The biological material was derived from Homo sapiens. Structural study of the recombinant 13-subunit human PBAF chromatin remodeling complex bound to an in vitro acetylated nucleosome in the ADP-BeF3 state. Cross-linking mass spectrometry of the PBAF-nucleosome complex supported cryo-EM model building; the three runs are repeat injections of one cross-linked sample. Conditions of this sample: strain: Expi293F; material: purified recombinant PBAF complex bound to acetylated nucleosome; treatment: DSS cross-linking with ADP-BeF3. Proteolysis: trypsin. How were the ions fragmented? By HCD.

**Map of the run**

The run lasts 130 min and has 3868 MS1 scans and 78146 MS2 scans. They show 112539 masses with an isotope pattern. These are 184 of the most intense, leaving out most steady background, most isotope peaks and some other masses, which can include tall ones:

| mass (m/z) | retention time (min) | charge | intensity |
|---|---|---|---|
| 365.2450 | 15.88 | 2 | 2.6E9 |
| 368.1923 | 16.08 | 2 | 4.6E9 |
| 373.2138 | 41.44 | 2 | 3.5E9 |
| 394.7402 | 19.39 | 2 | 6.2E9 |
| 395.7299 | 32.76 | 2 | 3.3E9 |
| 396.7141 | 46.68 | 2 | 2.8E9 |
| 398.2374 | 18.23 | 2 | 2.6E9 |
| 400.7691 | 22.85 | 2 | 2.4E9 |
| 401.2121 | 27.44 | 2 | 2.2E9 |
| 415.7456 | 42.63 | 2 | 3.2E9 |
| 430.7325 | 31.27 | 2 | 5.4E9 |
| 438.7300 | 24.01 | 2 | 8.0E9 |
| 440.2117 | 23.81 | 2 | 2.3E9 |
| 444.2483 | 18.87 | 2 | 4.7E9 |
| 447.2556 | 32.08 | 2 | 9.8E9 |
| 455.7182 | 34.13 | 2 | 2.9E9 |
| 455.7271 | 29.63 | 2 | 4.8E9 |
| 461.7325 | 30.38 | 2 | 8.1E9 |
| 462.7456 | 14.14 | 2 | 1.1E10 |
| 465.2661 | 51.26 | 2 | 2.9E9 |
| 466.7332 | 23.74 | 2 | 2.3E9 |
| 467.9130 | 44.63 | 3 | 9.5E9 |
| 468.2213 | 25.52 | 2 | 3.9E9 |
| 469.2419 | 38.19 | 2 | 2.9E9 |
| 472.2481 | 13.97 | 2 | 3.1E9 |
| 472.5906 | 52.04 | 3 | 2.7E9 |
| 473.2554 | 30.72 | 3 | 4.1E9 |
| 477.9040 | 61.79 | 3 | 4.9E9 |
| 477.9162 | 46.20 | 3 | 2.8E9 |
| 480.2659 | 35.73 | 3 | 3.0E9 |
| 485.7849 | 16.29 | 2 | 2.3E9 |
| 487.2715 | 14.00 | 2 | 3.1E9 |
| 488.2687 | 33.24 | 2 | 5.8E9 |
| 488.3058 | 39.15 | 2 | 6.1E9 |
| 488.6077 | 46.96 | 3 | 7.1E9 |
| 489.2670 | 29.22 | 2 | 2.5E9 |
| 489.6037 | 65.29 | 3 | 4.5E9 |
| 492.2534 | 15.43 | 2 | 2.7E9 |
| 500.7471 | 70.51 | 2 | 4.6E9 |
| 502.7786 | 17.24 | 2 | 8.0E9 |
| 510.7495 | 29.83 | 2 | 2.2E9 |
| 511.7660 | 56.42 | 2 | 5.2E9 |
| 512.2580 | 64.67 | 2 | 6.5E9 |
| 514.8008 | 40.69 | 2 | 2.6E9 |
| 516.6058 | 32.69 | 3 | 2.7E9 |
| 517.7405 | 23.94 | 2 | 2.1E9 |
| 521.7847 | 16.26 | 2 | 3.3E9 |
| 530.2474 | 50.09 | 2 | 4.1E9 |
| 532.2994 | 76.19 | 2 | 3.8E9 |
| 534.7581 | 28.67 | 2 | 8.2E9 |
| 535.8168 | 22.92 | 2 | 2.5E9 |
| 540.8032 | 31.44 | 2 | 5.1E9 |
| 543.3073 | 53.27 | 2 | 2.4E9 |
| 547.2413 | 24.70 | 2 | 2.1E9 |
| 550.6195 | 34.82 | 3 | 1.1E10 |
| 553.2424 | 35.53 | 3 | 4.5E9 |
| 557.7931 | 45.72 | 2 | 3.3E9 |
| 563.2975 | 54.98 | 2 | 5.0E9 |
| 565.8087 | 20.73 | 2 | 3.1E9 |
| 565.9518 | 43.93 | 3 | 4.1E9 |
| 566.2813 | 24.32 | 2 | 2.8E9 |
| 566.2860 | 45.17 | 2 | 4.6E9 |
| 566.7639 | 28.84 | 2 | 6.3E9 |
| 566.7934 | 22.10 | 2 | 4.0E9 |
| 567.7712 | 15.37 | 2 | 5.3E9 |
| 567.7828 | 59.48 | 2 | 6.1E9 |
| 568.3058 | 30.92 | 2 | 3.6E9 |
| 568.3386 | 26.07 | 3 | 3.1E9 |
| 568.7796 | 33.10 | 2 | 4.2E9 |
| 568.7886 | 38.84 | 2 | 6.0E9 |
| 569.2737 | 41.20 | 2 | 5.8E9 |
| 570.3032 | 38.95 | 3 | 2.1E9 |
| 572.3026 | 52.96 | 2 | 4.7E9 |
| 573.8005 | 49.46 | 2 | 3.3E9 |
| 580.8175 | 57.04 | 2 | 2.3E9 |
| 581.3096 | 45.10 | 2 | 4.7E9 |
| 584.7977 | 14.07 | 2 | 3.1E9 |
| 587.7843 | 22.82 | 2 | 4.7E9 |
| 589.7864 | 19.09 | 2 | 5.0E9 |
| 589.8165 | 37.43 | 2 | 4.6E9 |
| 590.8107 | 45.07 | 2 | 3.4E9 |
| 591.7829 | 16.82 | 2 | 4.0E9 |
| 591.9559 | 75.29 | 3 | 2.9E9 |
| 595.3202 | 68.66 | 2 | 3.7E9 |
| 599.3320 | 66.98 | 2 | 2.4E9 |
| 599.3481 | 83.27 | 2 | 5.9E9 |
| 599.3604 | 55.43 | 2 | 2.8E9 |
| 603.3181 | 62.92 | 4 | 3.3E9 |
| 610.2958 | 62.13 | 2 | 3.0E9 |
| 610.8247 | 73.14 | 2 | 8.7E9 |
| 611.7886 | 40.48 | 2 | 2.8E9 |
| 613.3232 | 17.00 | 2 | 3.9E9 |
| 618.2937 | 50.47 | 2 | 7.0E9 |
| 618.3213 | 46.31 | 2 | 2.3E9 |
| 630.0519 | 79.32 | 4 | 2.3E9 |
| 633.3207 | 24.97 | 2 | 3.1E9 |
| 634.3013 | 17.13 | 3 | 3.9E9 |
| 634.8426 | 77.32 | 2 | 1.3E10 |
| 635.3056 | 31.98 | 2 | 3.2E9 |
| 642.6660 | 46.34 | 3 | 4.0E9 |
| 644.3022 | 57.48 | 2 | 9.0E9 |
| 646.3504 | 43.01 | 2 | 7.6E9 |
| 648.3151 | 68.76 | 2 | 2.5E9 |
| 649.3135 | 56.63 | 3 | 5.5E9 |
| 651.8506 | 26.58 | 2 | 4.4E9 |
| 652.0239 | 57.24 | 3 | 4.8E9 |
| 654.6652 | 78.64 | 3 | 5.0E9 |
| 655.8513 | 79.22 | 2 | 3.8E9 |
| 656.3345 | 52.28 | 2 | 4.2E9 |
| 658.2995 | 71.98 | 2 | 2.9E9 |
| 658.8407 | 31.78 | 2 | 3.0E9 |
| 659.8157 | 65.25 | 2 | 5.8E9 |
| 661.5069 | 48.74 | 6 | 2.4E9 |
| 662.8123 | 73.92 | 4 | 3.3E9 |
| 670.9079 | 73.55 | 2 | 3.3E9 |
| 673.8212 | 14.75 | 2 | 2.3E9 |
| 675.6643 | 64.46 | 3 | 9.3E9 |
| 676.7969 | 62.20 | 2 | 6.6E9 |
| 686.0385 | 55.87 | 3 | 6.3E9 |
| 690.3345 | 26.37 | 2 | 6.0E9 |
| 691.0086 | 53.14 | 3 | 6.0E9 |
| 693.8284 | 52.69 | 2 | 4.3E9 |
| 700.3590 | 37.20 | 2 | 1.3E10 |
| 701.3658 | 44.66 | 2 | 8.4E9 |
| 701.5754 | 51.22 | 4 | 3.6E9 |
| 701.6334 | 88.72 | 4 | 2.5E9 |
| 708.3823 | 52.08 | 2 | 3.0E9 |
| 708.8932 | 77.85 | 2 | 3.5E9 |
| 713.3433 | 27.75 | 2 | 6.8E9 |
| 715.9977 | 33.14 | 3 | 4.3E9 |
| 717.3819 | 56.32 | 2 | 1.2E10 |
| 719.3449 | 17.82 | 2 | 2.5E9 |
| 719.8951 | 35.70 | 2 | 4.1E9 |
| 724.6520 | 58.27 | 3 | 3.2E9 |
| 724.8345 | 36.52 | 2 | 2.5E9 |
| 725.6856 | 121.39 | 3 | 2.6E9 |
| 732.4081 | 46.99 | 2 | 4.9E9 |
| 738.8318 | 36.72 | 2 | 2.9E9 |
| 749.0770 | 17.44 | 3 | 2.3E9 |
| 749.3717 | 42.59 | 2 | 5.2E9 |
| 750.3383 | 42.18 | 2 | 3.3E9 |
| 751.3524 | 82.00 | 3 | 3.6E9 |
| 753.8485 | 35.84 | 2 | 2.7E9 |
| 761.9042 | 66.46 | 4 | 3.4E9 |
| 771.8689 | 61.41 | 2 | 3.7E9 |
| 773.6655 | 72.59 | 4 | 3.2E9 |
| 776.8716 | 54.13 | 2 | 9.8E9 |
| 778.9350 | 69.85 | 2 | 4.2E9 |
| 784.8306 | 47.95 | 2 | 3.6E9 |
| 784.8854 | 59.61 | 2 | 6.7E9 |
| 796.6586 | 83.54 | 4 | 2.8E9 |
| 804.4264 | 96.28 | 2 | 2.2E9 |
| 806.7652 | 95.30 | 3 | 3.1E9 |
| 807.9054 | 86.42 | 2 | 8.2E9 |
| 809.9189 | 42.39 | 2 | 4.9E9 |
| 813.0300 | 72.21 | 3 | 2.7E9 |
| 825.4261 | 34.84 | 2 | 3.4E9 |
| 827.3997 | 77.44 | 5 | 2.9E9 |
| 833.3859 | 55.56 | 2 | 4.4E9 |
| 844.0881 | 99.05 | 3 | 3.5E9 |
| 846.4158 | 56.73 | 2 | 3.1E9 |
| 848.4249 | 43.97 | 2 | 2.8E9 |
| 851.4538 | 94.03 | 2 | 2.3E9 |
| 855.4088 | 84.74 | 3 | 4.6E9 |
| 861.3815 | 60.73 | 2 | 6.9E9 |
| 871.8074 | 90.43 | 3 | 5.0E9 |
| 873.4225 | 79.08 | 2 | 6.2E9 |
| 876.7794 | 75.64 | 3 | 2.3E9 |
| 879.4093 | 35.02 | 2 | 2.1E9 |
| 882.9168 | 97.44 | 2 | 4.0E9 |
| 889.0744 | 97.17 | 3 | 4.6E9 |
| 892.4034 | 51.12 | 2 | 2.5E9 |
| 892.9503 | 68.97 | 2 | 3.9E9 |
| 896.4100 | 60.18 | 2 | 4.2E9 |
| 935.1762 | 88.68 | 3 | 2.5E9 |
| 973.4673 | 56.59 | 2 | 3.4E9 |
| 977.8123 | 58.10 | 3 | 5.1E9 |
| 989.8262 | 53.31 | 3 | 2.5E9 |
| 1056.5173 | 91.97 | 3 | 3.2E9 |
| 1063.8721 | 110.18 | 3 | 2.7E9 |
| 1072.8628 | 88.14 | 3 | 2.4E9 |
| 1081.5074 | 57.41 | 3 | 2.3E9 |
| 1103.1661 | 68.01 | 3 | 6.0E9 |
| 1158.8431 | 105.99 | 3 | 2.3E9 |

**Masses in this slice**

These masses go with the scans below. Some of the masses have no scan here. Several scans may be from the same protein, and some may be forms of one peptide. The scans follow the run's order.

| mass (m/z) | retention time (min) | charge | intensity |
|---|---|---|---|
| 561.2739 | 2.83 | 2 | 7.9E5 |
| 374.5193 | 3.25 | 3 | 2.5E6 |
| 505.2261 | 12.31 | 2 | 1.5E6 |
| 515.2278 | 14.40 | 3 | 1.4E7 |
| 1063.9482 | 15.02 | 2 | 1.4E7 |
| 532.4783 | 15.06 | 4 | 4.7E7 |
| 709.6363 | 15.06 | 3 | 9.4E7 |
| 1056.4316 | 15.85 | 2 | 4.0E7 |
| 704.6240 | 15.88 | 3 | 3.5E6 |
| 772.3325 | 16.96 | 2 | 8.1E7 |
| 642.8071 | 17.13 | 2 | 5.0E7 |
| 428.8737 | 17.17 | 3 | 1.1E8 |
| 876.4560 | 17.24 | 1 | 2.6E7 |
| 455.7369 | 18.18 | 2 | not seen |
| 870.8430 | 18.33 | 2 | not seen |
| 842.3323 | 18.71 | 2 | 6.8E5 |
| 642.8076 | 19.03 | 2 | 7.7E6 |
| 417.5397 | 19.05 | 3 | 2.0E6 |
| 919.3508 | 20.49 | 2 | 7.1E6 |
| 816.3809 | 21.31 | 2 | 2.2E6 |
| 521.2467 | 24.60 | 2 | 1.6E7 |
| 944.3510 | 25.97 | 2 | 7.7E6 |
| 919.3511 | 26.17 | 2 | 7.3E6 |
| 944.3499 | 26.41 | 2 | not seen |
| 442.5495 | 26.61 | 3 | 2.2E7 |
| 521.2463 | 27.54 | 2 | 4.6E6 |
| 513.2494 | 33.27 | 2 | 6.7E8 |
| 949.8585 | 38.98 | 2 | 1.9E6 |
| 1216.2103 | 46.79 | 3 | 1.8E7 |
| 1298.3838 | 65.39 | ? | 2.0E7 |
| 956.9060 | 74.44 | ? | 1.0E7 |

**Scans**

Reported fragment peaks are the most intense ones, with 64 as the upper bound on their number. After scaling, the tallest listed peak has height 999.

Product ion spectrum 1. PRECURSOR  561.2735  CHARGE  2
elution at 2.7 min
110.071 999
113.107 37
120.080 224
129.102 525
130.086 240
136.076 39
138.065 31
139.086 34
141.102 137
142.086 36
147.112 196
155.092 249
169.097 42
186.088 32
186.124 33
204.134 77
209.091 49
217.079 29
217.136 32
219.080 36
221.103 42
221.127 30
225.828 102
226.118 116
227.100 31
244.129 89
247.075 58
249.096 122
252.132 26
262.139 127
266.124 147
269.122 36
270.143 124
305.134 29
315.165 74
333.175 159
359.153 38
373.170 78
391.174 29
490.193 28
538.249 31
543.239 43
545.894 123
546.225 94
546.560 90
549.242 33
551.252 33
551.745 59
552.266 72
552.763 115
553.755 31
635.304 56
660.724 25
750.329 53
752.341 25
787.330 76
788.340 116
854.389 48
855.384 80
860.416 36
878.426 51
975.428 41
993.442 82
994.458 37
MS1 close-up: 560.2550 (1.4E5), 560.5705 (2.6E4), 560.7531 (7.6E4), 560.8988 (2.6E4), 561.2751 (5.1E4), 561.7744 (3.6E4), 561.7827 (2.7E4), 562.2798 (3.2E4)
Annotation: 147.112 (y1 +K) | 262.139 (y2 +D) | 635.304 (y5 +MLE) | 750.329 (y6 +D) | 878.426 (y7 +K) | 993.442 (y8 +D) | 244.129 (b2 +KD) | 860.416 (b7) | 129.102 (y1-H2O) | 130.086 (y1-NH3) | 373.170 (y3-H2O) | 226.118 (b2-H2O) | 227.100 (b2-NH3) | 552.266 (parent-H2O++) | 552.763 (parent-NH3++) | 359.153 (internal DKD) | 490.193 (internal DKDM)
Proposed peptide: KDKDMLEDK
Certainty: very strong, 99%

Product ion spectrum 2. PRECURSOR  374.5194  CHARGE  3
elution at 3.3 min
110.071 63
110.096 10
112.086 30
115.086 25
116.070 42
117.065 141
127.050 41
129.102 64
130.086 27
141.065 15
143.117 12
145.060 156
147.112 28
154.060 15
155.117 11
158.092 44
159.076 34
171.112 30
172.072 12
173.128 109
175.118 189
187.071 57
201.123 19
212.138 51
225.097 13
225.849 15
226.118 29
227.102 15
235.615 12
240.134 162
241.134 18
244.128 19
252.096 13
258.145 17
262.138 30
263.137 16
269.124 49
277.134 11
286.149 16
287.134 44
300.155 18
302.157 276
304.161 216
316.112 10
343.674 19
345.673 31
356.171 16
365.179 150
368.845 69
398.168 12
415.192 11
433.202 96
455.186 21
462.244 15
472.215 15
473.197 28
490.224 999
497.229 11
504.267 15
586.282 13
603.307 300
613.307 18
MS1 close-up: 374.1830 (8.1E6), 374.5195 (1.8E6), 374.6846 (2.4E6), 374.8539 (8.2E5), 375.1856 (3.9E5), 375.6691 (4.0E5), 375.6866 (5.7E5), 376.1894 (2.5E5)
The same neutral mass as scan 1, in a different charge state. Recurring here: that scan's b2, y1 and y2.
Annotation: 147.112 (y1 +K) | 262.138 (y2 +D) | 504.267 (y4 +LE) | 497.229 (y8++) | 244.128 (b2 +KD) | 129.102 (y1-H2O) | 130.086 (y1-NH3) | 226.118 (b2-H2O) | 227.102 (b2-NH3) | 235.615 (b4-NH3++) | 368.845 (parent-NH3+++)
Proposed peptide: KDKDMLEDK
Certainty: strong, 90%

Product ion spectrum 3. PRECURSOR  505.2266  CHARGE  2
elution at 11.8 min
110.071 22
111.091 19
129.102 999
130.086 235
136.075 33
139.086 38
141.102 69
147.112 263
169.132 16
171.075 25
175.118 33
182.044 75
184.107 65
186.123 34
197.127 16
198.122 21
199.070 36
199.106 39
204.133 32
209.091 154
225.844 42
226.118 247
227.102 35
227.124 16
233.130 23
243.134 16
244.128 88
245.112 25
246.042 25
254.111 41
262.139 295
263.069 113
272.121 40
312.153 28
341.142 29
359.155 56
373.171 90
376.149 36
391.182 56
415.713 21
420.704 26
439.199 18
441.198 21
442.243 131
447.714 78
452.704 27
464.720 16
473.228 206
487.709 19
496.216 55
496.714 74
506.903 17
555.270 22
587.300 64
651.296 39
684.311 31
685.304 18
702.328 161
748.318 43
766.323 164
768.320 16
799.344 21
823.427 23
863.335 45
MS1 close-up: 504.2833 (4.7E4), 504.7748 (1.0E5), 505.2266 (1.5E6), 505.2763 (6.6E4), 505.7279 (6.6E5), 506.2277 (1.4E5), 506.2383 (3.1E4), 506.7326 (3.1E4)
Compared with scan 1, the neutral mass is about 112.09 Da lighter. The peaks in common include scan 1's y1 and y2. Shifted by that mass: scan 1's b7 to 748.318 (b6 here), y7 to 766.323 (y6 here).
Annotation: 147.112 (y1 +K) | 262.139 (y2 +D) | 391.182 (y3 +E) | 651.296 (y5 +M(ox)L) | 766.323 (y6 +D) | 447.714 (y7++ +K) | 244.128 (b2 +DK) | 359.155 (b3 +D) | 748.318 (b6 +M(ox)LE) | 863.335 (b7 +D) | 129.102 (y1-H2O) | 130.086 (y1-NH3) | 245.112 (y2-NH3) | 373.171 (y3-H2O) | 587.300 (y5-CH4SO) | 702.328 (y6-CH4SO) | 415.713 (y7-CH4SO++) | 439.199 (y7-NH3++) | 226.118 (b2-H2O) | 227.102 (b2-NH3) | 341.142 (b3-H2O) | 799.344 (b7-CH4SO) | 473.228 (parent-CH4SO++) | 496.216 (parent-H2O++) | 496.714 (parent-NH3++) | 376.149 (internal DM(ox)L)
Proposed peptide: DKDM(ox)LEDK
Certainty: very strong, 99%

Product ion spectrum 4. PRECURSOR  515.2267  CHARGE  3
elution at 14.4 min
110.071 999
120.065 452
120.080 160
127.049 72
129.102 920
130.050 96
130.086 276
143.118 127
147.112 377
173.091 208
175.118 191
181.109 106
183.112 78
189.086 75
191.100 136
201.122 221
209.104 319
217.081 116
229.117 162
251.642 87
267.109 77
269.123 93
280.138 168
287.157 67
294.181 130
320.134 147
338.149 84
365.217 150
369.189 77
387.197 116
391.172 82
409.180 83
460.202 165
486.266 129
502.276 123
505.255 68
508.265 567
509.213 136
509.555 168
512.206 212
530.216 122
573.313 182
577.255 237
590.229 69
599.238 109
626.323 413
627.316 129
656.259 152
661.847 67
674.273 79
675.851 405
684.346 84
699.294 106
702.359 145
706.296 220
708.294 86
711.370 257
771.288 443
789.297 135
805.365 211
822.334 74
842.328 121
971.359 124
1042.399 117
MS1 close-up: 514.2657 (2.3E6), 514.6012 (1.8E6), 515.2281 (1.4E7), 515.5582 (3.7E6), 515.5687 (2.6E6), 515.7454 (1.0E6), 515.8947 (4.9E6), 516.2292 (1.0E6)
Annotation: nothing assigned
Proposed peptide: unidentified

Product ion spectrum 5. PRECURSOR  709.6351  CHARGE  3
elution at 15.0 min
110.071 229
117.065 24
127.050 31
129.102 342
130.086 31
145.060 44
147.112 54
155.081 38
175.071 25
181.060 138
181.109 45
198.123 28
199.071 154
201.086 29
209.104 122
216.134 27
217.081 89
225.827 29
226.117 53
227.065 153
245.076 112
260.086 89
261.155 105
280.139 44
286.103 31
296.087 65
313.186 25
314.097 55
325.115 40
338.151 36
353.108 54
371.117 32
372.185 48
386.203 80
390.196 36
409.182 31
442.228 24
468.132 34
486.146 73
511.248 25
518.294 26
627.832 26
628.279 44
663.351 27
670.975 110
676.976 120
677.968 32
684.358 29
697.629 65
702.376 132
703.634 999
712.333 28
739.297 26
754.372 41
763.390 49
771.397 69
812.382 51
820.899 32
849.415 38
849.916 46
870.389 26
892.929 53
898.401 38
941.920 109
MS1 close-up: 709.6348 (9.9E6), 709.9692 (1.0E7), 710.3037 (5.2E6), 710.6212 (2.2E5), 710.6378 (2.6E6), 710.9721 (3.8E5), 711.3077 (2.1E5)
Annotation: 147.112 (y1 +K) | 261.155 (y2 +N) | 390.196 (y3 +E) | 518.294 (y4 +K) | 702.376 (y6 +PS) | 712.333 (y12++) | 812.382 (y14++ +AE) | 898.401 (y16++ +GD) | 941.920 (y17++ +S) | 628.279 (y17+++) | 245.076 (b2 +ED) | 129.102 (y1-H2O) | 130.086 (y1-NH3) | 372.185 (y3-H2O) | 684.358 (y6-H2O) | 771.397 (y7-H3PO4) | 386.203 (y7-H3PO4++) | 627.832 (y11-H3PO4++) | 663.351 (y12-H3PO4++) | 763.390 (y14-H3PO4++) | 820.899 (y15-H3PO4++) | 849.415 (y16-H3PO4++) | 892.929 (y17-H3PO4++) | 227.065 (b2-H2O) | 314.097 (b3-H2O) | 371.117 (b4-H2O) | 486.146 (b5-H2O) | 217.081 (a2) | 676.976 (parent-H3PO4+++) | 703.634 (parent-H2O+++) | 117.065 (internal SG-CO) | 127.050 (internal SG-H2O) | 145.060 (internal SG) | 181.109 (internal AH-CO) | 198.123 (internal SK-H2O) | 201.086 (internal AE) | 209.104 (internal AH) | 216.134 (internal SK) | 260.086 (internal DSG) | 280.139 (internal AHA) | 313.186 (internal PSK) | 409.182 (internal AEAH) | 442.228 (internal PSKE) | 110.071 (imm(H)) | 849.916 (y16-H3PO4++ isotope)
Proposed peptide: EDSGDAEAHAFKS(ph)PSKENK
Certainty: very strong, 98%

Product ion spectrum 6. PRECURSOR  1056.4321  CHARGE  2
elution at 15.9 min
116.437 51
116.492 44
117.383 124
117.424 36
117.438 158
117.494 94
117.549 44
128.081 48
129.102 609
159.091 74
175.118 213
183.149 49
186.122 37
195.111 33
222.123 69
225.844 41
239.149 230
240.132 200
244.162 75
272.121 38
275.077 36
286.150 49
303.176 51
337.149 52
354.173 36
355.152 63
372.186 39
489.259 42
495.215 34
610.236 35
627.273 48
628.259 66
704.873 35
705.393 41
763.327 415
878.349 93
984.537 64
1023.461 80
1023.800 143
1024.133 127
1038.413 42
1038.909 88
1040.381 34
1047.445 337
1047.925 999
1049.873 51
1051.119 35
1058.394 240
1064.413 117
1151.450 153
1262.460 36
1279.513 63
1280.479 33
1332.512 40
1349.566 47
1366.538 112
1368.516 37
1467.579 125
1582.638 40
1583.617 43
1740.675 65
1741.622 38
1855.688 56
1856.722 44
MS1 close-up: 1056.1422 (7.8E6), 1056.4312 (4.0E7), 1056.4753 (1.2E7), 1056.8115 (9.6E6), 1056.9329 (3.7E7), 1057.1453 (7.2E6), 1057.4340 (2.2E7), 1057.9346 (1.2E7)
Annotation: 175.118 (y1 +R) | 303.176 (y2 +Q) | 489.259 (y3 +W) | 763.327 (y6 +GGC(cam)) | 878.349 (y7 +D) | 1064.413 (y9 +GE) | 1151.450 (y10 +S) | 1279.513 (y11 +Q) | 1366.538 (y12 +S) | 1467.579 (y13 +T) | 1582.638 (y14 +D) | 1740.675 (y16 +GT) | 1855.688 (y17 +D) | 372.186 (b3 +QKD) | 1349.566 (b13) | 286.150 (y2-NH3) | 239.149 (b2-H2O) | 240.132 (b2-NH3) | 354.173 (b3-H2O) | 627.273 (b6-H2O) | 628.259 (b6-NH3) | 1332.512 (b13-NH3) | 1047.445 (parent-H2O++) | 1047.925 (parent-NH3++) | 275.077 (internal GGC(cam)) | 159.091 (imm(W))
Proposed peptide: QKDGTDTSQSGEDGGC(cam)WQR
Certainty: very strong, 99%

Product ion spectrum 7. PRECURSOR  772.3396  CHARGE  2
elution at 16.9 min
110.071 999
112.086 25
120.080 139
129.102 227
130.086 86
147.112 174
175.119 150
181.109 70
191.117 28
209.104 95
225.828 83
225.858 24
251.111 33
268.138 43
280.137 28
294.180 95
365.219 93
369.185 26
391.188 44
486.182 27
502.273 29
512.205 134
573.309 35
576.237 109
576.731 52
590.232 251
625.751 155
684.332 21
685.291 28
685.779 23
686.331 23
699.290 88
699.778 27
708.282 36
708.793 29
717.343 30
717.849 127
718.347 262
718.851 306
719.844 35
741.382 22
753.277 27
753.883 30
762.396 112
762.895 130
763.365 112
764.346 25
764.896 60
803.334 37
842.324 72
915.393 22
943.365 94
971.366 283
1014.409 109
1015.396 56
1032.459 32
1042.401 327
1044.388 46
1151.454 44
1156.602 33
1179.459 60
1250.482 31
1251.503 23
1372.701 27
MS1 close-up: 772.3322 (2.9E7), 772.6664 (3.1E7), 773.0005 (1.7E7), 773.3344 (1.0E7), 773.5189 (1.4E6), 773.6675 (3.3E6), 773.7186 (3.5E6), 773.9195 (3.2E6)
Annotation: 147.112 (y1 +K) | 294.180 (y2 +F) | 365.219 (y3 +A) | 502.273 (y4 +H) | 573.309 (y5 +A) | 1032.459 (y10) | 268.138 (b2 +(pyro)-ER) | 512.205 (b4 +ED) | 842.324 (b8) | 971.366 (b9 +E) | 486.182 (b9++) | 1042.401 (b10 +A) | 1179.459 (b11 +H) | 590.232 (b11++) | 1250.482 (b12 +A) | 625.751 (b12++) | 699.290 (b13++ +F) | 129.102 (y1-H2O) | 130.086 (y1-NH3) | 684.332 (y6-H2O) | 251.111 (b2-NH3) | 753.277 (b7-H2O) | 369.185 (a3) | 943.365 (a9) | 1014.409 (a10) | 181.109 (internal AH-CO) | 209.104 (internal AH) | 280.137 (internal AHA) | 110.071 (imm(H)) | 112.086 (imm(R-NH3)) | 120.080 (imm(F))
Proposed peptide: (pyro)-EREDSGDAEAHAFK
Certainty: moderate, 70%

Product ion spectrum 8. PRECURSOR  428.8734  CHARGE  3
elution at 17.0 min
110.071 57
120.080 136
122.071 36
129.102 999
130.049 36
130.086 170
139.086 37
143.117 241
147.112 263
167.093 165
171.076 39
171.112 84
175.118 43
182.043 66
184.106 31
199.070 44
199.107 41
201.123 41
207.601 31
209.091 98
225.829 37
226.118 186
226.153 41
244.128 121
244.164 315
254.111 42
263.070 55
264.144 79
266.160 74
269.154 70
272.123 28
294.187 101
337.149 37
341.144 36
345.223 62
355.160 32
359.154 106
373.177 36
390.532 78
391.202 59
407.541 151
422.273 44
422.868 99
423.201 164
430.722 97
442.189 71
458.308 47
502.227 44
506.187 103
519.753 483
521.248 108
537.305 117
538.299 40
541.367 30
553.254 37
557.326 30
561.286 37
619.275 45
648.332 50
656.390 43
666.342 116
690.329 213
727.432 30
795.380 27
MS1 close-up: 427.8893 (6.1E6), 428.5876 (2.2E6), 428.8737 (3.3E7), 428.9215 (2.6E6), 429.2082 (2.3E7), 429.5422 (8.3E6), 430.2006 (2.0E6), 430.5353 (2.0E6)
Compared with scan 3, this peptide measures about 275.16 Da heavier. The peaks in common include that scan's b2, b3 and y1. Shifted by that mass: that scan's y2 to 537.305 (y4 here), y3 to 666.342 (y5 here).
Annotation: 147.112 (y1 +K) | 422.273 (y3 +KF) | 537.305 (y4 +D) | 269.154 (y4++) | 666.342 (y5 +E) | 521.248 (y8++ +DM(ox)L) | 390.532 (y9+++ +K) | 244.128 (b2 +DK) | 359.154 (b3 +D) | 506.187 (b4 +M(ox)) | 619.275 (b5 +L) | 129.102 (y1-H2O) | 130.086 (y1-NH3) | 648.332 (y5-H2O) | 226.118 (b2-H2O) | 341.144 (b3-H2O) | 171.076 (b3-H2O++) | 442.189 (b4-CH4SO) | 407.541 (parent-CH4SO+++) | 422.868 (parent-H2O+++) | 423.201 (parent-NH3+++) | 120.080 (imm(F))
Proposed peptide: DKDM(ox)LEDKFK
Certainty: very strong, 99%

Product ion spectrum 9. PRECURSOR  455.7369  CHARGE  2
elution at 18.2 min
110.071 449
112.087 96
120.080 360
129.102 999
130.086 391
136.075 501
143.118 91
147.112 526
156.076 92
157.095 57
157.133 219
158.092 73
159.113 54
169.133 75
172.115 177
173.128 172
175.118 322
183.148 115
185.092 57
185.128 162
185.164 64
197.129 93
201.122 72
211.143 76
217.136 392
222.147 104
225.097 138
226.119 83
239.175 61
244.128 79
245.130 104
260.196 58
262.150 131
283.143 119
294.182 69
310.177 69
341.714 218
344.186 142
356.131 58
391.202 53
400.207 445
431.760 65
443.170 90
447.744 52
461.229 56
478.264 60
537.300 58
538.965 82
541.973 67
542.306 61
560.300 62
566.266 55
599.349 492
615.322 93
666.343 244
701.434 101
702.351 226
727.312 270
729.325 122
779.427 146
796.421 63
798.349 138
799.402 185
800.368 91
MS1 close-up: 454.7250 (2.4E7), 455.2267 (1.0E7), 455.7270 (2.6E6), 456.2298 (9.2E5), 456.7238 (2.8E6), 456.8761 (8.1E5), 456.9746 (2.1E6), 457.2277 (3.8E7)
Compared with scan 8, the neutral mass is about 374.14 Da lighter. Recurring here: scan 8's y1, y4 and y5. Moved by the same mass: that scan's b5 to 245.130 (b2 here).
Annotation: 147.112 (y1 +K) | 294.182 (y2 +F) | 537.300 (y4 +DK) | 666.343 (y5 +E) | 779.427 (y6 +L) | 245.130 (b2 +ML) | 129.102 (y1-H2O) | 130.086 (y1-NH3) | 217.136 (a2) | 120.080 (imm(F))
Proposed peptide: MLEDKFK
Certainty: very strong, 98%

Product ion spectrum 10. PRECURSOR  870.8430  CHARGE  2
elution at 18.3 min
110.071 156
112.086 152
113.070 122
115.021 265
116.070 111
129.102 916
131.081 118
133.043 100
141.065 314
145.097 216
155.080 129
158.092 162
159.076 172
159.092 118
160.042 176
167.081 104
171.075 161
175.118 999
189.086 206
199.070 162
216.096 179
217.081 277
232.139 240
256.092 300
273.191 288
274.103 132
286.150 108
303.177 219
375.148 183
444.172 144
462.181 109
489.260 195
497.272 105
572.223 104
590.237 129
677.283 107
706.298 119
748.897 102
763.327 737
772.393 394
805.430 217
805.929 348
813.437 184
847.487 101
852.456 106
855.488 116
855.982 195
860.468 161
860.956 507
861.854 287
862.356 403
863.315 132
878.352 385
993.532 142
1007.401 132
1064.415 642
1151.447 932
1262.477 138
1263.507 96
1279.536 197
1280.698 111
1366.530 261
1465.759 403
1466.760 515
Against scan 6, the neutral mass is about 371.18 Da lighter. The peaks in common include that scan's y1, y2, y3, y6, y7, y9, y10 and y12.
Annotation: 175.118 (y1 +R) | 303.177 (y2 +Q) | 489.260 (y3 +W) | 706.298 (y5 +GC(cam)) | 763.327 (y6 +G) | 878.352 (y7 +D) | 1007.401 (y8 +E) | 1064.415 (y9 +G) | 1151.447 (y10 +S) | 1366.530 (y12 +SQ) | 159.076 (b2 +GT) | 274.103 (b3 +D) | 375.148 (b4 +T) | 462.181 (b5 +S) | 590.237 (b6 +Q) | 677.283 (b7 +S) | 158.092 (y1-NH3) | 286.150 (y2-NH3) | 1262.477 (y11-NH3) | 141.065 (b2-H2O) | 256.092 (b3-H2O) | 444.172 (b5-H2O) | 572.223 (b6-H2O) | 131.081 (a2) | 861.854 (parent-H2O++) | 171.075 (internal TS-H2O) | 189.086 (internal TS) | 199.070 (internal TD-H2O) | 216.096 (internal SQ) | 217.081 (internal TD) | 112.086 (imm(R-NH3)) | 133.043 (imm(C(cam))) | 159.092 (imm(W)) | 862.356 (parent-H2O++ isotope)
Proposed peptide: GTDTSQSGEDGGC(cam)WQR
Certainty: very strong, 99%

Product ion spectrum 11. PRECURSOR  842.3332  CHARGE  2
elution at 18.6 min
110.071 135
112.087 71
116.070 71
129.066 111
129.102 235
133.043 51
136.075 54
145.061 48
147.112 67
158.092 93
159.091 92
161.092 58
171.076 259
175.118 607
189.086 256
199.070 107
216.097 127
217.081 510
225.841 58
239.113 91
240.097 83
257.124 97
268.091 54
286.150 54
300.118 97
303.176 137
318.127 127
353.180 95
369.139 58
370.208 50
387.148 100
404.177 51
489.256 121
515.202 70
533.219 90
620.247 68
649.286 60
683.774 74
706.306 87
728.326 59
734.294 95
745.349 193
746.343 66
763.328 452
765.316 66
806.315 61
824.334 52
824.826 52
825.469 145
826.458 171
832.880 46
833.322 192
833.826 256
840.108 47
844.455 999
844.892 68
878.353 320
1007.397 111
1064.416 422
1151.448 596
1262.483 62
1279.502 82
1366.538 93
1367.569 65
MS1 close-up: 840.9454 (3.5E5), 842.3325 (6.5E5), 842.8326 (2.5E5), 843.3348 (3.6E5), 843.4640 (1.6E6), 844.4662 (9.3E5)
Compared with scan 10, the neutral mass is about 57.02 Da lighter. Shared peaks include scan 10's y3, y5, y6, y7, y8, y9, y10 and y12. Shifted by that mass: scan 10's b3 to 217.081 (b2 here), b4 to 318.127 (b3 here), b6 to 533.219 (b5 here).
Annotation: 175.118 (y1 +R) | 303.176 (y2 +Q) | 489.256 (y3 +W) | 649.286 (y4 +C(cam)) | 706.306 (y5 +G) | 763.328 (y6 +G) | 878.353 (y7 +D) | 1007.397 (y8 +E) | 1064.416 (y9 +G) | 1151.448 (y10 +S) | 1279.502 (y11 +Q) | 1366.538 (y12 +S) | 683.774 (y12++) | 734.294 (y13++ +T) | 217.081 (b2 +TD) | 318.127 (b3 +T) | 533.219 (b5 +SQ) | 620.247 (b6 +S) | 806.315 (b8 +GE) | 158.092 (y1-NH3) | 286.150 (y2-NH3) | 1262.483 (y11-NH3) | 199.070 (b2-H2O) | 300.118 (b3-H2O) | 387.148 (b4-H2O) | 515.202 (b5-H2O) | 189.086 (a2) | 833.322 (parent-H2O++) | 833.826 (parent-NH3++) | 145.061 (internal SG) | 216.097 (internal SQ) | 404.177 (internal TSQS) | 112.087 (imm(R-NH3)) | 133.043 (imm(C(cam))) | 159.091 (imm(W))
Proposed peptide: TDTSQSGEDGGC(cam)WQR
Certainty: very strong, 99%

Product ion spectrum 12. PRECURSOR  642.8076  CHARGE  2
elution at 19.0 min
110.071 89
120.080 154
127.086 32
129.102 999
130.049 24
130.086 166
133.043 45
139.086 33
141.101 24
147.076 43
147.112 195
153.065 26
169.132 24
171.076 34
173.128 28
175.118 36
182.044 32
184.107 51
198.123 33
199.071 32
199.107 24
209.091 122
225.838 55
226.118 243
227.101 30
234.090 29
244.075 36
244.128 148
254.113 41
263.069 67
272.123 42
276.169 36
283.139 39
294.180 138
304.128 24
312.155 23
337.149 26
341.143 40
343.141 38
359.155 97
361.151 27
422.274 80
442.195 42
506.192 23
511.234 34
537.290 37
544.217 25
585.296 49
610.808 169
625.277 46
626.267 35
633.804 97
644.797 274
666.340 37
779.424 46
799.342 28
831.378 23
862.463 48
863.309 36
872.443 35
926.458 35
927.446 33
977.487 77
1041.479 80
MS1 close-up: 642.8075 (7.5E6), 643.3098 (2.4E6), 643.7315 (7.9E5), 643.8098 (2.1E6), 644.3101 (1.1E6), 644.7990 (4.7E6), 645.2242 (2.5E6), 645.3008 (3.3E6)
The same neutral mass as scan 8, at another charge, but 2 min later. Shared peaks include that scan's b2, b3, b4, y1, y3 and y5.
Annotation: 147.112 (y1 +K) | 294.180 (y2 +F) | 422.274 (y3 +K) | 666.340 (y5 +ED) | 779.424 (y6 +L) | 926.458 (y7 +M(ox)) | 1041.479 (y8 +D) | 585.296 (y9++ +K) | 244.128 (b2 +DK) | 359.155 (b3 +D) | 506.192 (b4 +M(ox)) | 129.102 (y1-H2O) | 130.086 (y1-NH3) | 276.169 (y2-H2O) | 862.463 (y7-CH4SO) | 977.487 (y8-CH4SO) | 226.118 (b2-H2O) | 227.101 (b2-NH3) | 341.143 (b3-H2O) | 799.342 (b7-CH4SO) | 610.808 (parent-CH4SO++) | 633.804 (parent-H2O++) | 120.080 (imm(F))
Proposed peptide: DKDM(ox)LEDKFK
Certainty: very strong, 99%

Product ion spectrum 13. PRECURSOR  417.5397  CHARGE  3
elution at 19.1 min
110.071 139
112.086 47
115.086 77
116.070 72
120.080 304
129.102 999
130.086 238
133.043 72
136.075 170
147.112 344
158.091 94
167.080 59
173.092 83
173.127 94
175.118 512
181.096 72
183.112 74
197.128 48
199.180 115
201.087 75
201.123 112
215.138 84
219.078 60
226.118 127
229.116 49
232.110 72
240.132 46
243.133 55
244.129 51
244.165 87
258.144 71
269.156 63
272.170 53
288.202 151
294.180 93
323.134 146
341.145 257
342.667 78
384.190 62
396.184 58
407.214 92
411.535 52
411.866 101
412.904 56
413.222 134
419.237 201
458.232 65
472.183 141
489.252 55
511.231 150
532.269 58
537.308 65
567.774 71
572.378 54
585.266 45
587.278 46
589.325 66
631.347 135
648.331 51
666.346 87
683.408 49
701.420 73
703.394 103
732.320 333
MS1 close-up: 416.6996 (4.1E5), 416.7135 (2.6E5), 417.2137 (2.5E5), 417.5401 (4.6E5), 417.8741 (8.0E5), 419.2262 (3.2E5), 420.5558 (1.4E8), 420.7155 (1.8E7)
Relative to scan 8, this peptide measures about 34.00 Da lighter. Recurring here: that scan's y1, y4, y4++ and y5. Shifted by that mass: scan 8's b4 to 472.183, b5 to 585.266.
Annotation: 147.112 (y1 +K) | 294.180 (y2 +F) | 537.308 (y4 +DK) | 269.156 (y4++) | 666.346 (y5 +E) | 226.118 (b2 +D(-h2o)K) | 341.145 (b3 +D) | 472.183 (b4 +M) | 585.266 (b5 +L) | 129.102 (y1-H2O) | 130.086 (y1-NH3) | 648.331 (y5-H2O) | 323.134 (b3-H2O) | 411.535 (parent-H2O+++) | 411.866 (parent-NH3+++) | 120.080 (imm(F))
Proposed peptide: D(-h2o)KDMLEDKFK
Certainty: weak, 50%
Alternative assignments: DKD(-h2o)MLEDKFK (weak, 40%)
Same sequence; the site is what is uncertain.

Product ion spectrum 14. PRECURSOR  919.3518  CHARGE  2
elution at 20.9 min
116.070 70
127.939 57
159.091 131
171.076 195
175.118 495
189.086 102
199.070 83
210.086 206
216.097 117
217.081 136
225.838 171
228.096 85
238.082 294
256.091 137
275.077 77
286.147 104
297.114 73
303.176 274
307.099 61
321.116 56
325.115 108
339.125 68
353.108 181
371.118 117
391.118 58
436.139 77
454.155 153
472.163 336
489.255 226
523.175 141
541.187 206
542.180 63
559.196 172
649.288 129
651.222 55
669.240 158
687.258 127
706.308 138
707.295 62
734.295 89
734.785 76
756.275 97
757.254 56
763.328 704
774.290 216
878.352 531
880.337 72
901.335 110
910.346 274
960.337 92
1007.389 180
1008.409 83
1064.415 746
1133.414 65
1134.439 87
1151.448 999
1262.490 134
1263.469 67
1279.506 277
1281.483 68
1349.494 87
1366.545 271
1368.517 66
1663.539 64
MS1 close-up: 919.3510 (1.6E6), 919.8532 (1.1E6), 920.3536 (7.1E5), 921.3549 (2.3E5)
Annotation: 175.118 (y1 +R) | 303.176 (y2 +Q) | 489.255 (y3 +W) | 649.288 (y4 +C(cam)) | 706.308 (y5 +G) | 763.328 (y6 +G) | 878.352 (y7 +D) | 1007.389 (y8 +E) | 1064.415 (y9 +G) | 1151.448 (y10 +S) | 1279.506 (y11 +Q) | 1366.545 (y12 +S) | 734.295 (y13++ +T) | 256.091 (b3 +D(-h2o)GT) | 371.118 (b4 +D) | 472.163 (b5 +T) | 559.196 (b6 +S) | 687.258 (b7 +Q) | 774.290 (b8 +S) | 286.147 (y2-NH3) | 1262.490 (y11-NH3) | 238.082 (b3-H2O) | 353.108 (b4-H2O) | 454.155 (b5-H2O) | 541.187 (b6-H2O) | 669.240 (b7-H2O) | 756.275 (b8-H2O) | 757.254 (b8-NH3) | 228.096 (a3) | 910.346 (parent-H2O++) | 171.076 (internal TS-H2O) | 189.086 (internal TS) | 199.070 (internal TD-H2O) | 216.097 (internal SQ) | 217.081 (internal TD) | 159.091 (imm(W))
Proposed peptide: D(-h2o)GTDTSQSGEDGGC(cam)WQR
Certainty: weak, 45%
Alternative assignments: DGT(-h2o)DTSQSGEDGGC(cam)WQR (weak, 40%)
Same sequence; the site is what is uncertain.

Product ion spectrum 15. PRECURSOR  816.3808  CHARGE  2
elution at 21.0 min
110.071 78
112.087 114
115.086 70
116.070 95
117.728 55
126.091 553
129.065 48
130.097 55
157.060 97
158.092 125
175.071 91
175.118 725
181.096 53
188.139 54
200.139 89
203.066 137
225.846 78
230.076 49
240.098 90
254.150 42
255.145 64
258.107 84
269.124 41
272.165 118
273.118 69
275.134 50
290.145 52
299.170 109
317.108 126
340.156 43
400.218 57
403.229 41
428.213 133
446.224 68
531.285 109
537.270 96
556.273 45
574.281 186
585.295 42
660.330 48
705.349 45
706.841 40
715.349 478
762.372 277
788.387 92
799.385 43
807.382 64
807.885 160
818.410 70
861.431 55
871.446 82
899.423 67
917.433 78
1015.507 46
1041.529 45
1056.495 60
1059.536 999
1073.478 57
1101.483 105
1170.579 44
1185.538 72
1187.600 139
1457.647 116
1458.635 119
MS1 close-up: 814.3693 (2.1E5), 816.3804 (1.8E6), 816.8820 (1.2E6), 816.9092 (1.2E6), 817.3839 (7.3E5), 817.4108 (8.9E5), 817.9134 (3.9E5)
Annotation: 175.118 (y1 +R) | 290.145 (y2 +D) | 403.229 (y3 +L) | 531.285 (y4 +Q) | 660.330 (y5 +E) | 788.387 (y6 +Q) | 917.433 (y7 +E) | 537.270 (y8++ +R) | 203.066 (b2 +SN(deam)) | 317.108 (b3 +N) | 1101.483 (b9) | 1457.647 (b12 +QLD) | 158.092 (y1-NH3) | 273.118 (y2-NH3) | 899.423 (y7-H2O) | 1056.495 (y8-NH3) | 1185.538 (y9-NH3) | 706.841 (y11-NH3++) | 175.071 (a2) | 1073.478 (a9) | 807.382 (parent-H2O++) | 112.087 (imm(R-NH3))
Proposed peptide: SN(deam)NLEREQEQLDR
Certainty: very strong, 99%

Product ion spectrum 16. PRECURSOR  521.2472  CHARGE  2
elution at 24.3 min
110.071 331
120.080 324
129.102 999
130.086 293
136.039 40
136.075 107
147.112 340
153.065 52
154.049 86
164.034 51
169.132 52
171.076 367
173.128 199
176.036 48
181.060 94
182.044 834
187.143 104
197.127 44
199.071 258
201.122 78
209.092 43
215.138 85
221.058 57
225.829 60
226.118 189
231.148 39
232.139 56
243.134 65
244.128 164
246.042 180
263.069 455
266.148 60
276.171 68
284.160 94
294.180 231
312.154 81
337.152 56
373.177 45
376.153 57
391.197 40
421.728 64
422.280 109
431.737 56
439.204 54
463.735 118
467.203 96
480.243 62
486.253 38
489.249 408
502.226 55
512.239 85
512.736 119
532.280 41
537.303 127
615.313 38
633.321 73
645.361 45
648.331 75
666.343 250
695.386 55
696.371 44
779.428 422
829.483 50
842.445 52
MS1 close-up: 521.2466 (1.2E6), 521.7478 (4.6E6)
Compared with scan 8, the neutral mass is about 243.12 Da lighter. Shared peaks include that scan's y1, y4 and y5. Moved by the same mass: scan 8's b4 to 263.069 (b2 here), b5 to 376.153 (b3 here).
Annotation: 147.112 (y1 +K) | 294.180 (y2 +F) | 537.303 (y4 +DK) | 666.343 (y5 +E) | 779.428 (y6 +L) | 463.735 (y7++ +M(ox)) | 263.069 (b2 +DM(ox)) | 376.153 (b3 +L) | 129.102 (y1-H2O) | 130.086 (y1-NH3) | 276.171 (y2-H2O) | 648.331 (y5-H2O) | 431.737 (y7-CH4SO++) | 199.071 (b2-CH4SO) | 312.154 (b3-CH4SO) | 489.249 (parent-CH4SO++) | 512.239 (parent-H2O++) | 512.736 (parent-NH3++) | 391.197 (internal DKF) | 486.253 (internal LEDK) | 120.080 (imm(F))
Proposed peptide: DM(ox)LEDKFK
Certainty: very strong, 99%

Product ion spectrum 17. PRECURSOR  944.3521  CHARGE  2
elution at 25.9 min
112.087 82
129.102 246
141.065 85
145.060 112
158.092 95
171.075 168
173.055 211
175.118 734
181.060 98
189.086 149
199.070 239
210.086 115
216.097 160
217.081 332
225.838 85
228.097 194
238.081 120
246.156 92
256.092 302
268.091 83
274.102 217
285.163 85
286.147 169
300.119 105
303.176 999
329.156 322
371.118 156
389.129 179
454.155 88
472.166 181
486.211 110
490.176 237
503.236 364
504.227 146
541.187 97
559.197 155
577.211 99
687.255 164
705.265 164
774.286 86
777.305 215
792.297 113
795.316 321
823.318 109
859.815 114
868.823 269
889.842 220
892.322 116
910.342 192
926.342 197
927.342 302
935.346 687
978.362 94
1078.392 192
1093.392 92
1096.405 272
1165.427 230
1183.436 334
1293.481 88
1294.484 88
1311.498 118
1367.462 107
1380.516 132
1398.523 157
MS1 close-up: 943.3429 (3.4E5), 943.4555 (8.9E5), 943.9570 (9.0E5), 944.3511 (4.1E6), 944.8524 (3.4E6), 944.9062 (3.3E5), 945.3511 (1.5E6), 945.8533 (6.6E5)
Compared with scan 10, the neutral mass is about 147.02 Da heavier. The peaks in common include scan 10's y1 and y2. Shifted by that mass: scan 10's y6 to 910.342 (y7 here).
Annotation: 175.118 (y1 +R) | 303.176 (y2 +Q) | 795.316 (y6) | 910.342 (y7 +D) | 1096.405 (y9 +GE) | 1183.436 (y10 +S) | 1311.498 (y11 +Q) | 1398.523 (y12 +S) | 173.055 (b2 +DG) | 274.102 (b3 +T) | 389.129 (b4 +D) | 490.176 (b5 +T) | 577.211 (b6 +S) | 705.265 (b7 +Q) | 792.297 (b8 +S) | 978.362 (b10 +GE) | 1093.392 (b11 +D) | 1367.462 (b14 +GGC(cam)) | 158.092 (y1-NH3) | 285.163 (y2-H2O) | 286.147 (y2-NH3) | 503.236 (y3-H2O) | 1078.392 (y9-H2O) | 1165.427 (y10-H2O) | 1293.481 (y11-H2O) | 1380.516 (y12-H2O) | 256.092 (b3-H2O) | 371.118 (b4-H2O) | 472.166 (b5-H2O) | 559.197 (b6-H2O) | 687.255 (b7-H2O) | 774.286 (b8-H2O) | 145.060 (a2) | 935.346 (parent-H2O++) | 171.075 (internal TS-H2O) | 189.086 (internal TS) | 199.070 (internal TD-H2O) | 216.097 (internal SQ) | 217.081 (internal TD) | 112.087 (imm(R-NH3)) | 1294.484 (y11-H2O isotope)
Proposed peptide: DGTDTSQSGEDGGC(cam)W(diox)QR
Certainty: strong, 85%

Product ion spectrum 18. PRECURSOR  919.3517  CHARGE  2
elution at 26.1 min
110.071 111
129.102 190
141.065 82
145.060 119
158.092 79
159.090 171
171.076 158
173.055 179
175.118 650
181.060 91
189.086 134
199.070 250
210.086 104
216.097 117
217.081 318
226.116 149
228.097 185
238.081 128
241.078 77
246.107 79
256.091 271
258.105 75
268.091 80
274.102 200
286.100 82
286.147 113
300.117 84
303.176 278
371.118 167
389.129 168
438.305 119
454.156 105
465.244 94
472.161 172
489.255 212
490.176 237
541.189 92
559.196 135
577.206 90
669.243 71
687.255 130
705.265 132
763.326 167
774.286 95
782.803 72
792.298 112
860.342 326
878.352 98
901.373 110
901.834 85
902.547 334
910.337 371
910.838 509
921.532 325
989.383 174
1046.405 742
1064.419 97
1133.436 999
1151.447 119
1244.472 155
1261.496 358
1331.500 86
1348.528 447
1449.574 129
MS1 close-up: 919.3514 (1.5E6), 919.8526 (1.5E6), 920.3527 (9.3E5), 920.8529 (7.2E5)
Against scan 17, the neutral mass is about 50.00 Da lighter. Recurring here: scan 17's b3, b4, b5, b6, b7, b8, y1 and y2. Shifted by that mass: scan 17's y7 to 860.342, y9 to 1046.405, y10 to 1133.436, y11 to 1261.496, y12 to 1348.528.
Annotation: 175.118 (y1 +R) | 303.176 (y2 +Q) | 489.255 (y3 +W) | 763.326 (y6 +GGC(cam)) | 860.342 (y7 +D(-h2o)) | 989.383 (y8 +E) | 1046.405 (y9 +G) | 1133.436 (y10 +S) | 1261.496 (y11 +Q) | 1348.528 (y12 +S) | 1449.574 (y13 +T) | 782.803 (y14++ +D) | 173.055 (b2 +DG) | 274.102 (b3 +T) | 389.129 (b4 +D) | 490.176 (b5 +T) | 577.206 (b6 +S) | 705.265 (b7 +Q) | 792.298 (b8 +S) | 158.092 (y1-NH3) | 286.147 (y2-NH3) | 1244.472 (y11-NH3) | 1331.500 (y12-NH3) | 256.091 (b3-H2O) | 371.118 (b4-H2O) | 472.161 (b5-H2O) | 559.196 (b6-H2O) | 687.255 (b7-H2O) | 774.286 (b8-H2O) | 145.060 (a2) | 246.107 (a3) | 910.838 (parent-NH3++) | 171.076 (internal TS-H2O) | 189.086 (internal TS) | 199.070 (internal TD-H2O) | 216.097 (internal SQ) | 217.081 (internal TD) | 159.090 (imm(W))
Proposed peptide: DGTDTSQSGED(-h2o)GGC(cam)WQR
Certainty: moderate, 70%
Alternative assignments: DGTDTSQSGE(-h2o)DGGC(cam)WQR (very weak, 20%)
Same sequence; the site is what is uncertain.

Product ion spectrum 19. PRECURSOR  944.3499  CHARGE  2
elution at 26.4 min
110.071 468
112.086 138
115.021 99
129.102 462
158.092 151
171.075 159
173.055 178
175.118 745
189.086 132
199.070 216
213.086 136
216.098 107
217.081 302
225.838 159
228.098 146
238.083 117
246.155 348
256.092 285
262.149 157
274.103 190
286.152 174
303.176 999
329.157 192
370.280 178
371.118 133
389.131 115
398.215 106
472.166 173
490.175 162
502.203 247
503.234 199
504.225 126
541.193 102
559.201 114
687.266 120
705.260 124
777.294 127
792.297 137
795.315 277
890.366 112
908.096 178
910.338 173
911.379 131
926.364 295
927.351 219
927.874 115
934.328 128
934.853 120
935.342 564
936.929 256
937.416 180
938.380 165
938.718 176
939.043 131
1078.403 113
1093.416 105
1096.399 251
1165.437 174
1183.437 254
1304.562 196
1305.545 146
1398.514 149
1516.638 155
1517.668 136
The same precursor as scan 17. The peaks in common include that scan's b8, y1, y2, y6, y7, y9, y10 and y12.
Annotation: 175.118 (y1 +R) | 303.176 (y2 +Q) | 795.315 (y6) | 910.338 (y7 +D) | 1096.399 (y9 +GE) | 1183.437 (y10 +S) | 1398.514 (y12 +SQ) | 173.055 (b2 +DG) | 274.103 (b3 +T) | 389.131 (b4 +D) | 490.175 (b5 +T) | 705.260 (b7 +SQ) | 792.297 (b8 +S) | 158.092 (y1-NH3) | 286.152 (y2-NH3) | 503.234 (y3-H2O) | 1078.403 (y9-H2O) | 1165.437 (y10-H2O) | 256.092 (b3-H2O) | 371.118 (b4-H2O) | 472.166 (b5-H2O) | 559.201 (b6-H2O) | 935.342 (parent-H2O++) | 171.075 (internal TS-H2O) | 189.086 (internal TS) | 199.070 (internal TD-H2O) | 216.098 (internal SQ) | 217.081 (internal TD) | 112.086 (imm(R-NH3))
Proposed peptide: DGTDTSQSGEDGGC(cam)W(diox)QR
Certainty: strong, 85%

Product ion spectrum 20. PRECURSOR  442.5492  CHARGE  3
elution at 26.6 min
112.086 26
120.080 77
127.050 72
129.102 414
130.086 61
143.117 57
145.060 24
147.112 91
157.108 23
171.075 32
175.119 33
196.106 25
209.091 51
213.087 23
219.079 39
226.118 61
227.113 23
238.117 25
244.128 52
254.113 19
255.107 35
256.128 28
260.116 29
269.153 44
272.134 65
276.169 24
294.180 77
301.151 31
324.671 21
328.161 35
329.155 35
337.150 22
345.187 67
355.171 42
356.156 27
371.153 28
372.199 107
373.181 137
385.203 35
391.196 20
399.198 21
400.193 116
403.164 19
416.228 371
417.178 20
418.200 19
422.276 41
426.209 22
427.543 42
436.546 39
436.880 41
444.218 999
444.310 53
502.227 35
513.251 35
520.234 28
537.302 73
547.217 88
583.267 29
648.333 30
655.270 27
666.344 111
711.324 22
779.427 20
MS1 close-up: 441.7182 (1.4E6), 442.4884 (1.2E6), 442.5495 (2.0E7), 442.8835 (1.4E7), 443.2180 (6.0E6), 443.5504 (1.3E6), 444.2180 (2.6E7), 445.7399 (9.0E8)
Annotation: 147.112 (y1 +K) | 294.180 (y2 +F) | 422.276 (y3 +K) | 537.302 (y4 +D) | 269.153 (y4++) | 666.344 (y5 +E) | 779.427 (y6 +L) | 513.251 (y8++ +DM) | 385.203 (y9+++ +K) | 301.151 (b2 +(cam)-DK) | 547.217 (b4 +DM) | 129.102 (y1-H2O) | 130.086 (y1-NH3) | 276.169 (y2-H2O) | 648.333 (y5-H2O) | 324.671 (y5-H2O++) | 145.060 (a1) | 436.546 (parent-H2O+++) | 391.196 (internal DKF) | 120.080 (imm(F)) | 436.880 (parent-H2O+++ isotope)
Proposed peptide: (cam)-DKDMLEDKFK
Certainty: very weak, 35%
Alternative assignments: DK(cam)DMLEDKFK (very weak, 25%); DKDM(cam)LEDKFK (very weak, 5%)
Same sequence; the site is what is uncertain.

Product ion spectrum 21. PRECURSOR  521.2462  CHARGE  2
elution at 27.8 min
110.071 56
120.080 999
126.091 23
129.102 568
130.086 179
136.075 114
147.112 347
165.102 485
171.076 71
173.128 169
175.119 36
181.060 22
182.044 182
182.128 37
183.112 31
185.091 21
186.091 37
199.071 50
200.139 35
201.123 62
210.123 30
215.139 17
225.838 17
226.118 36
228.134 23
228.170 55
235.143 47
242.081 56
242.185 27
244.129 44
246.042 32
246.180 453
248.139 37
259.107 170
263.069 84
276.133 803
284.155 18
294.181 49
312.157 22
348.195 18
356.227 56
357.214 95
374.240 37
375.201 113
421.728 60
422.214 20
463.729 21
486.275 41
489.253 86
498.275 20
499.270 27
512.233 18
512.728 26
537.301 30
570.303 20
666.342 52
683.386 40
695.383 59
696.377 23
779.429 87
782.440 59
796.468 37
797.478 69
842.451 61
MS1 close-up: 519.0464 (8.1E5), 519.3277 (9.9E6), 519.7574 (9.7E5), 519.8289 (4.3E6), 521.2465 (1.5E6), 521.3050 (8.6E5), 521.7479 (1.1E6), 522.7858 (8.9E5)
Same precursor as scan 16, but 3 min later. Shared peaks include scan 16's b2, y1, y2, y4, y5 and y6.
Annotation: 147.112 (y1 +K) | 294.181 (y2 +F) | 537.301 (y4 +DK) | 666.342 (y5 +E) | 779.429 (y6 +L) | 263.069 (b2 +DM(ox)) | 129.102 (y1-H2O) | 130.086 (y1-NH3) | 199.071 (b2-CH4SO) | 120.080 (imm(F))
Proposed peptide: DM(ox)LEDKFK
Certainty: very strong, 99%

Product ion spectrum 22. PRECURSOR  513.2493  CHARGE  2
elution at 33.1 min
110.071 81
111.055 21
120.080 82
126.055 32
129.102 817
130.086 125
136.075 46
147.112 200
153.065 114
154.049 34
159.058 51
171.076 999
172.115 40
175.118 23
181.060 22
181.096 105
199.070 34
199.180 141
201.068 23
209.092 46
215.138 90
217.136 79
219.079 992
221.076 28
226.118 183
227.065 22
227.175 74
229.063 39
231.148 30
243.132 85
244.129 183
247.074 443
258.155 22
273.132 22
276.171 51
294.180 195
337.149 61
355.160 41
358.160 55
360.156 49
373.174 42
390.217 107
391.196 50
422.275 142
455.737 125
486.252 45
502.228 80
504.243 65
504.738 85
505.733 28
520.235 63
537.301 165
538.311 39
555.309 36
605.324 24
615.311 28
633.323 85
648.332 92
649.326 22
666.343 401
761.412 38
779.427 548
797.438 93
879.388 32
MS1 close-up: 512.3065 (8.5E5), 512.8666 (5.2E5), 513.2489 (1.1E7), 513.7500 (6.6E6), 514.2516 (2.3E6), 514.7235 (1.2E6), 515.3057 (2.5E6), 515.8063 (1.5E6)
Relative to scan 21, this peptide measures about 15.99 Da lighter. The peaks in common include scan 21's y1, y2, y4, y5 and y6. Moved by the same mass: scan 21's b2 to 247.074.
Annotation: 147.112 (y1 +K) | 294.180 (y2 +F) | 422.275 (y3 +K) | 537.301 (y4 +D) | 666.343 (y5 +E) | 779.427 (y6 +L) | 390.217 (y6++) | 455.737 (y7++ +M) | 247.074 (b2 +DM) | 360.156 (b3 +L) | 879.388 (b7) | 129.102 (y1-H2O) | 130.086 (y1-NH3) | 276.171 (y2-H2O) | 648.332 (y5-H2O) | 761.412 (y6-H2O) | 229.063 (b2-H2O) | 219.079 (a2) | 504.243 (parent-H2O++) | 504.738 (parent-NH3++) | 215.138 (internal LE-CO) | 243.132 (internal LE) | 244.129 (internal DK) | 358.160 (internal LED) | 391.196 (internal DKF) | 486.252 (internal LEDK) | 520.235 (internal EDKF) | 120.080 (imm(F))
Proposed peptide: DMLEDKFK
Certainty: very strong, 99%

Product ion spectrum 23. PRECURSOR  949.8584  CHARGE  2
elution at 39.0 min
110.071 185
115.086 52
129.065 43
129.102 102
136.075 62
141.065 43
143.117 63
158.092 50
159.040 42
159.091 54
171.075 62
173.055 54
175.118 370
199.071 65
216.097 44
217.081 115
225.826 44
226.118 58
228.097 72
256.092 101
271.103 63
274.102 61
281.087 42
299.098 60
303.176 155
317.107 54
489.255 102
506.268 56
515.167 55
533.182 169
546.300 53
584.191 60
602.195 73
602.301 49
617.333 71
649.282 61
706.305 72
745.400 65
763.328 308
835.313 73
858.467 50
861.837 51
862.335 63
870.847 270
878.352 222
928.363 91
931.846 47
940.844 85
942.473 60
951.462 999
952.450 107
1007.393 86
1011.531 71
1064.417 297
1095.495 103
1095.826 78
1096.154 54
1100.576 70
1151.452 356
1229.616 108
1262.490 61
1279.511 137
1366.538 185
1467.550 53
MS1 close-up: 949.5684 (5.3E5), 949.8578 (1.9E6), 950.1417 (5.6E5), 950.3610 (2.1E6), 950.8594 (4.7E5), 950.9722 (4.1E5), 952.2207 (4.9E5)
Relative to scan 10, this peptide measures about 158.03 Da heavier. Recurring here: scan 10's y3, y5, y6, y7, y8, y9, y10 and y12. Shifted by that mass: that scan's b2 to 317.107 (b3 here), b4 to 533.182 (b5 here), b7 to 835.313 (b8 here).
Annotation: 175.118 (y1 +R) | 303.176 (y2 +Q) | 489.255 (y3 +W) | 649.282 (y4 +C(cam)) | 706.305 (y5 +G) | 763.328 (y6 +G) | 878.352 (y7 +D) | 1007.393 (y8 +E) | 1064.417 (y9 +G) | 1151.452 (y10 +S) | 1279.511 (y11 +Q) | 1366.538 (y12 +S) | 870.847 (y16++) | 159.040 (b1 +(carb)-D) | 317.107 (b3 +GT) | 533.182 (b5 +DT) | 835.313 (b8 +SQS) | 158.092 (y1-NH3) | 1262.490 (y11-NH3) | 861.837 (y16-H2O++) | 862.335 (y16-NH3++) | 299.098 (b3-H2O) | 515.167 (b5-H2O) | 602.195 (b6-H2O) | 940.844 (parent-H2O++) | 173.055 (internal DG) | 199.071 (internal TD-H2O) | 216.097 (internal SQ) | 217.081 (internal TD) | 256.092 (internal GTD-H2O) | 274.102 (internal GTD) | 159.091 (imm(W))
Proposed peptide: (carb)-DGTDTSQSGEDGGC(cam)WQR
Certainty: moderate, 80%

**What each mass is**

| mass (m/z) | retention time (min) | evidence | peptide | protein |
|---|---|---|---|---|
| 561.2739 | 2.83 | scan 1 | KDKDMLEDK | BRD7 |
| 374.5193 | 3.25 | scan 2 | KDKDMLEDK | BRD7 |
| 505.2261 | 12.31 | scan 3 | DKDM(ox)LEDK | BRD7 |
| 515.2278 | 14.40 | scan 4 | not assigned | - |
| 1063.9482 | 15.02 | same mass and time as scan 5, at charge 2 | EDSGDAEAHAFKS(ph)PSKENK | BRD7 |
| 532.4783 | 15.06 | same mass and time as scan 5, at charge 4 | EDSGDAEAHAFKS(ph)PSKENK | BRD7 |
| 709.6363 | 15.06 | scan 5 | EDSGDAEAHAFKS(ph)PSKENK | BRD7 |
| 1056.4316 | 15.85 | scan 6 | QKDGTDTSQSGEDGGC(cam)WQR | BRD7 |
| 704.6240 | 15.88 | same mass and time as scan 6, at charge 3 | QKDGTDTSQSGEDGGC(cam)WQR | BRD7 |
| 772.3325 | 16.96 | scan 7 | (pyro)-EREDSGDAEAHAFK (uncertain) | BRD7, if the peptide is right |
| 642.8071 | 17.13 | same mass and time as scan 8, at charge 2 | DKDM(ox)LEDKFK | BRD7 |
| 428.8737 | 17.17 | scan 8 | DKDM(ox)LEDKFK | BRD7 |
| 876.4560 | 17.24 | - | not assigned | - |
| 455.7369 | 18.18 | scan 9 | MLEDKFK | BRD7 |
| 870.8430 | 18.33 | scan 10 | GTDTSQSGEDGGC(cam)WQR | BRD7 |
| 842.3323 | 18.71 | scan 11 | TDTSQSGEDGGC(cam)WQR | BRD7 |
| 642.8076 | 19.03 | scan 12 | DKDM(ox)LEDKFK | BRD7 |
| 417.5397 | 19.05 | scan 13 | D(-h2o)KDMLEDKFK (site uncertain) | BRD7 |
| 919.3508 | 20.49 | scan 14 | D(-h2o)GTDTSQSGEDGGC(cam)WQR (site uncertain) | BRD7 |
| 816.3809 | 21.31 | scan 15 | SN(deam)NLEREQEQLDR | BRD7 |
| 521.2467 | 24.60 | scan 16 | DM(ox)LEDKFK | BRD7 |
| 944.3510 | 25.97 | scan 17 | DGTDTSQSGEDGGC(cam)W(diox)QR | BRD7 |
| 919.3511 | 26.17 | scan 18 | DGTDTSQSGED(-h2o)GGC(cam)WQR (site uncertain) | BRD7 |
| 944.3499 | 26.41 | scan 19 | DGTDTSQSGEDGGC(cam)W(diox)QR | BRD7 |
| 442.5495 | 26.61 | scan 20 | (cam)-DKDMLEDKFK (only a guess) | BRD7, if the peptide is right |
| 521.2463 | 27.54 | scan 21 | DM(ox)LEDKFK | BRD7 |
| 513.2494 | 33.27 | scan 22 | DMLEDKFK | BRD7 |
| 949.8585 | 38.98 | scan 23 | (carb)-DGTDTSQSGEDGGC(cam)WQR (uncertain) | BRD7, if the peptide is right |
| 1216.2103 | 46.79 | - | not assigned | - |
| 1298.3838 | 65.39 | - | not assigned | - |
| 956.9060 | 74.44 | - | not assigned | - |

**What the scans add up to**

- Scans 1, 2, 3, 5, 6, 8, 9, 10, 11, 12, 13, 14, 15, 16, 17, 18, 19, 21 and 22: 11 peptides of Bromodomain-containing protein 7 (BRD7, Q9NPI1). These scans cover residues 256-274, 277-295 and 297-320 of its 651 residues. Scans 7, 20 and 23 may belong here too.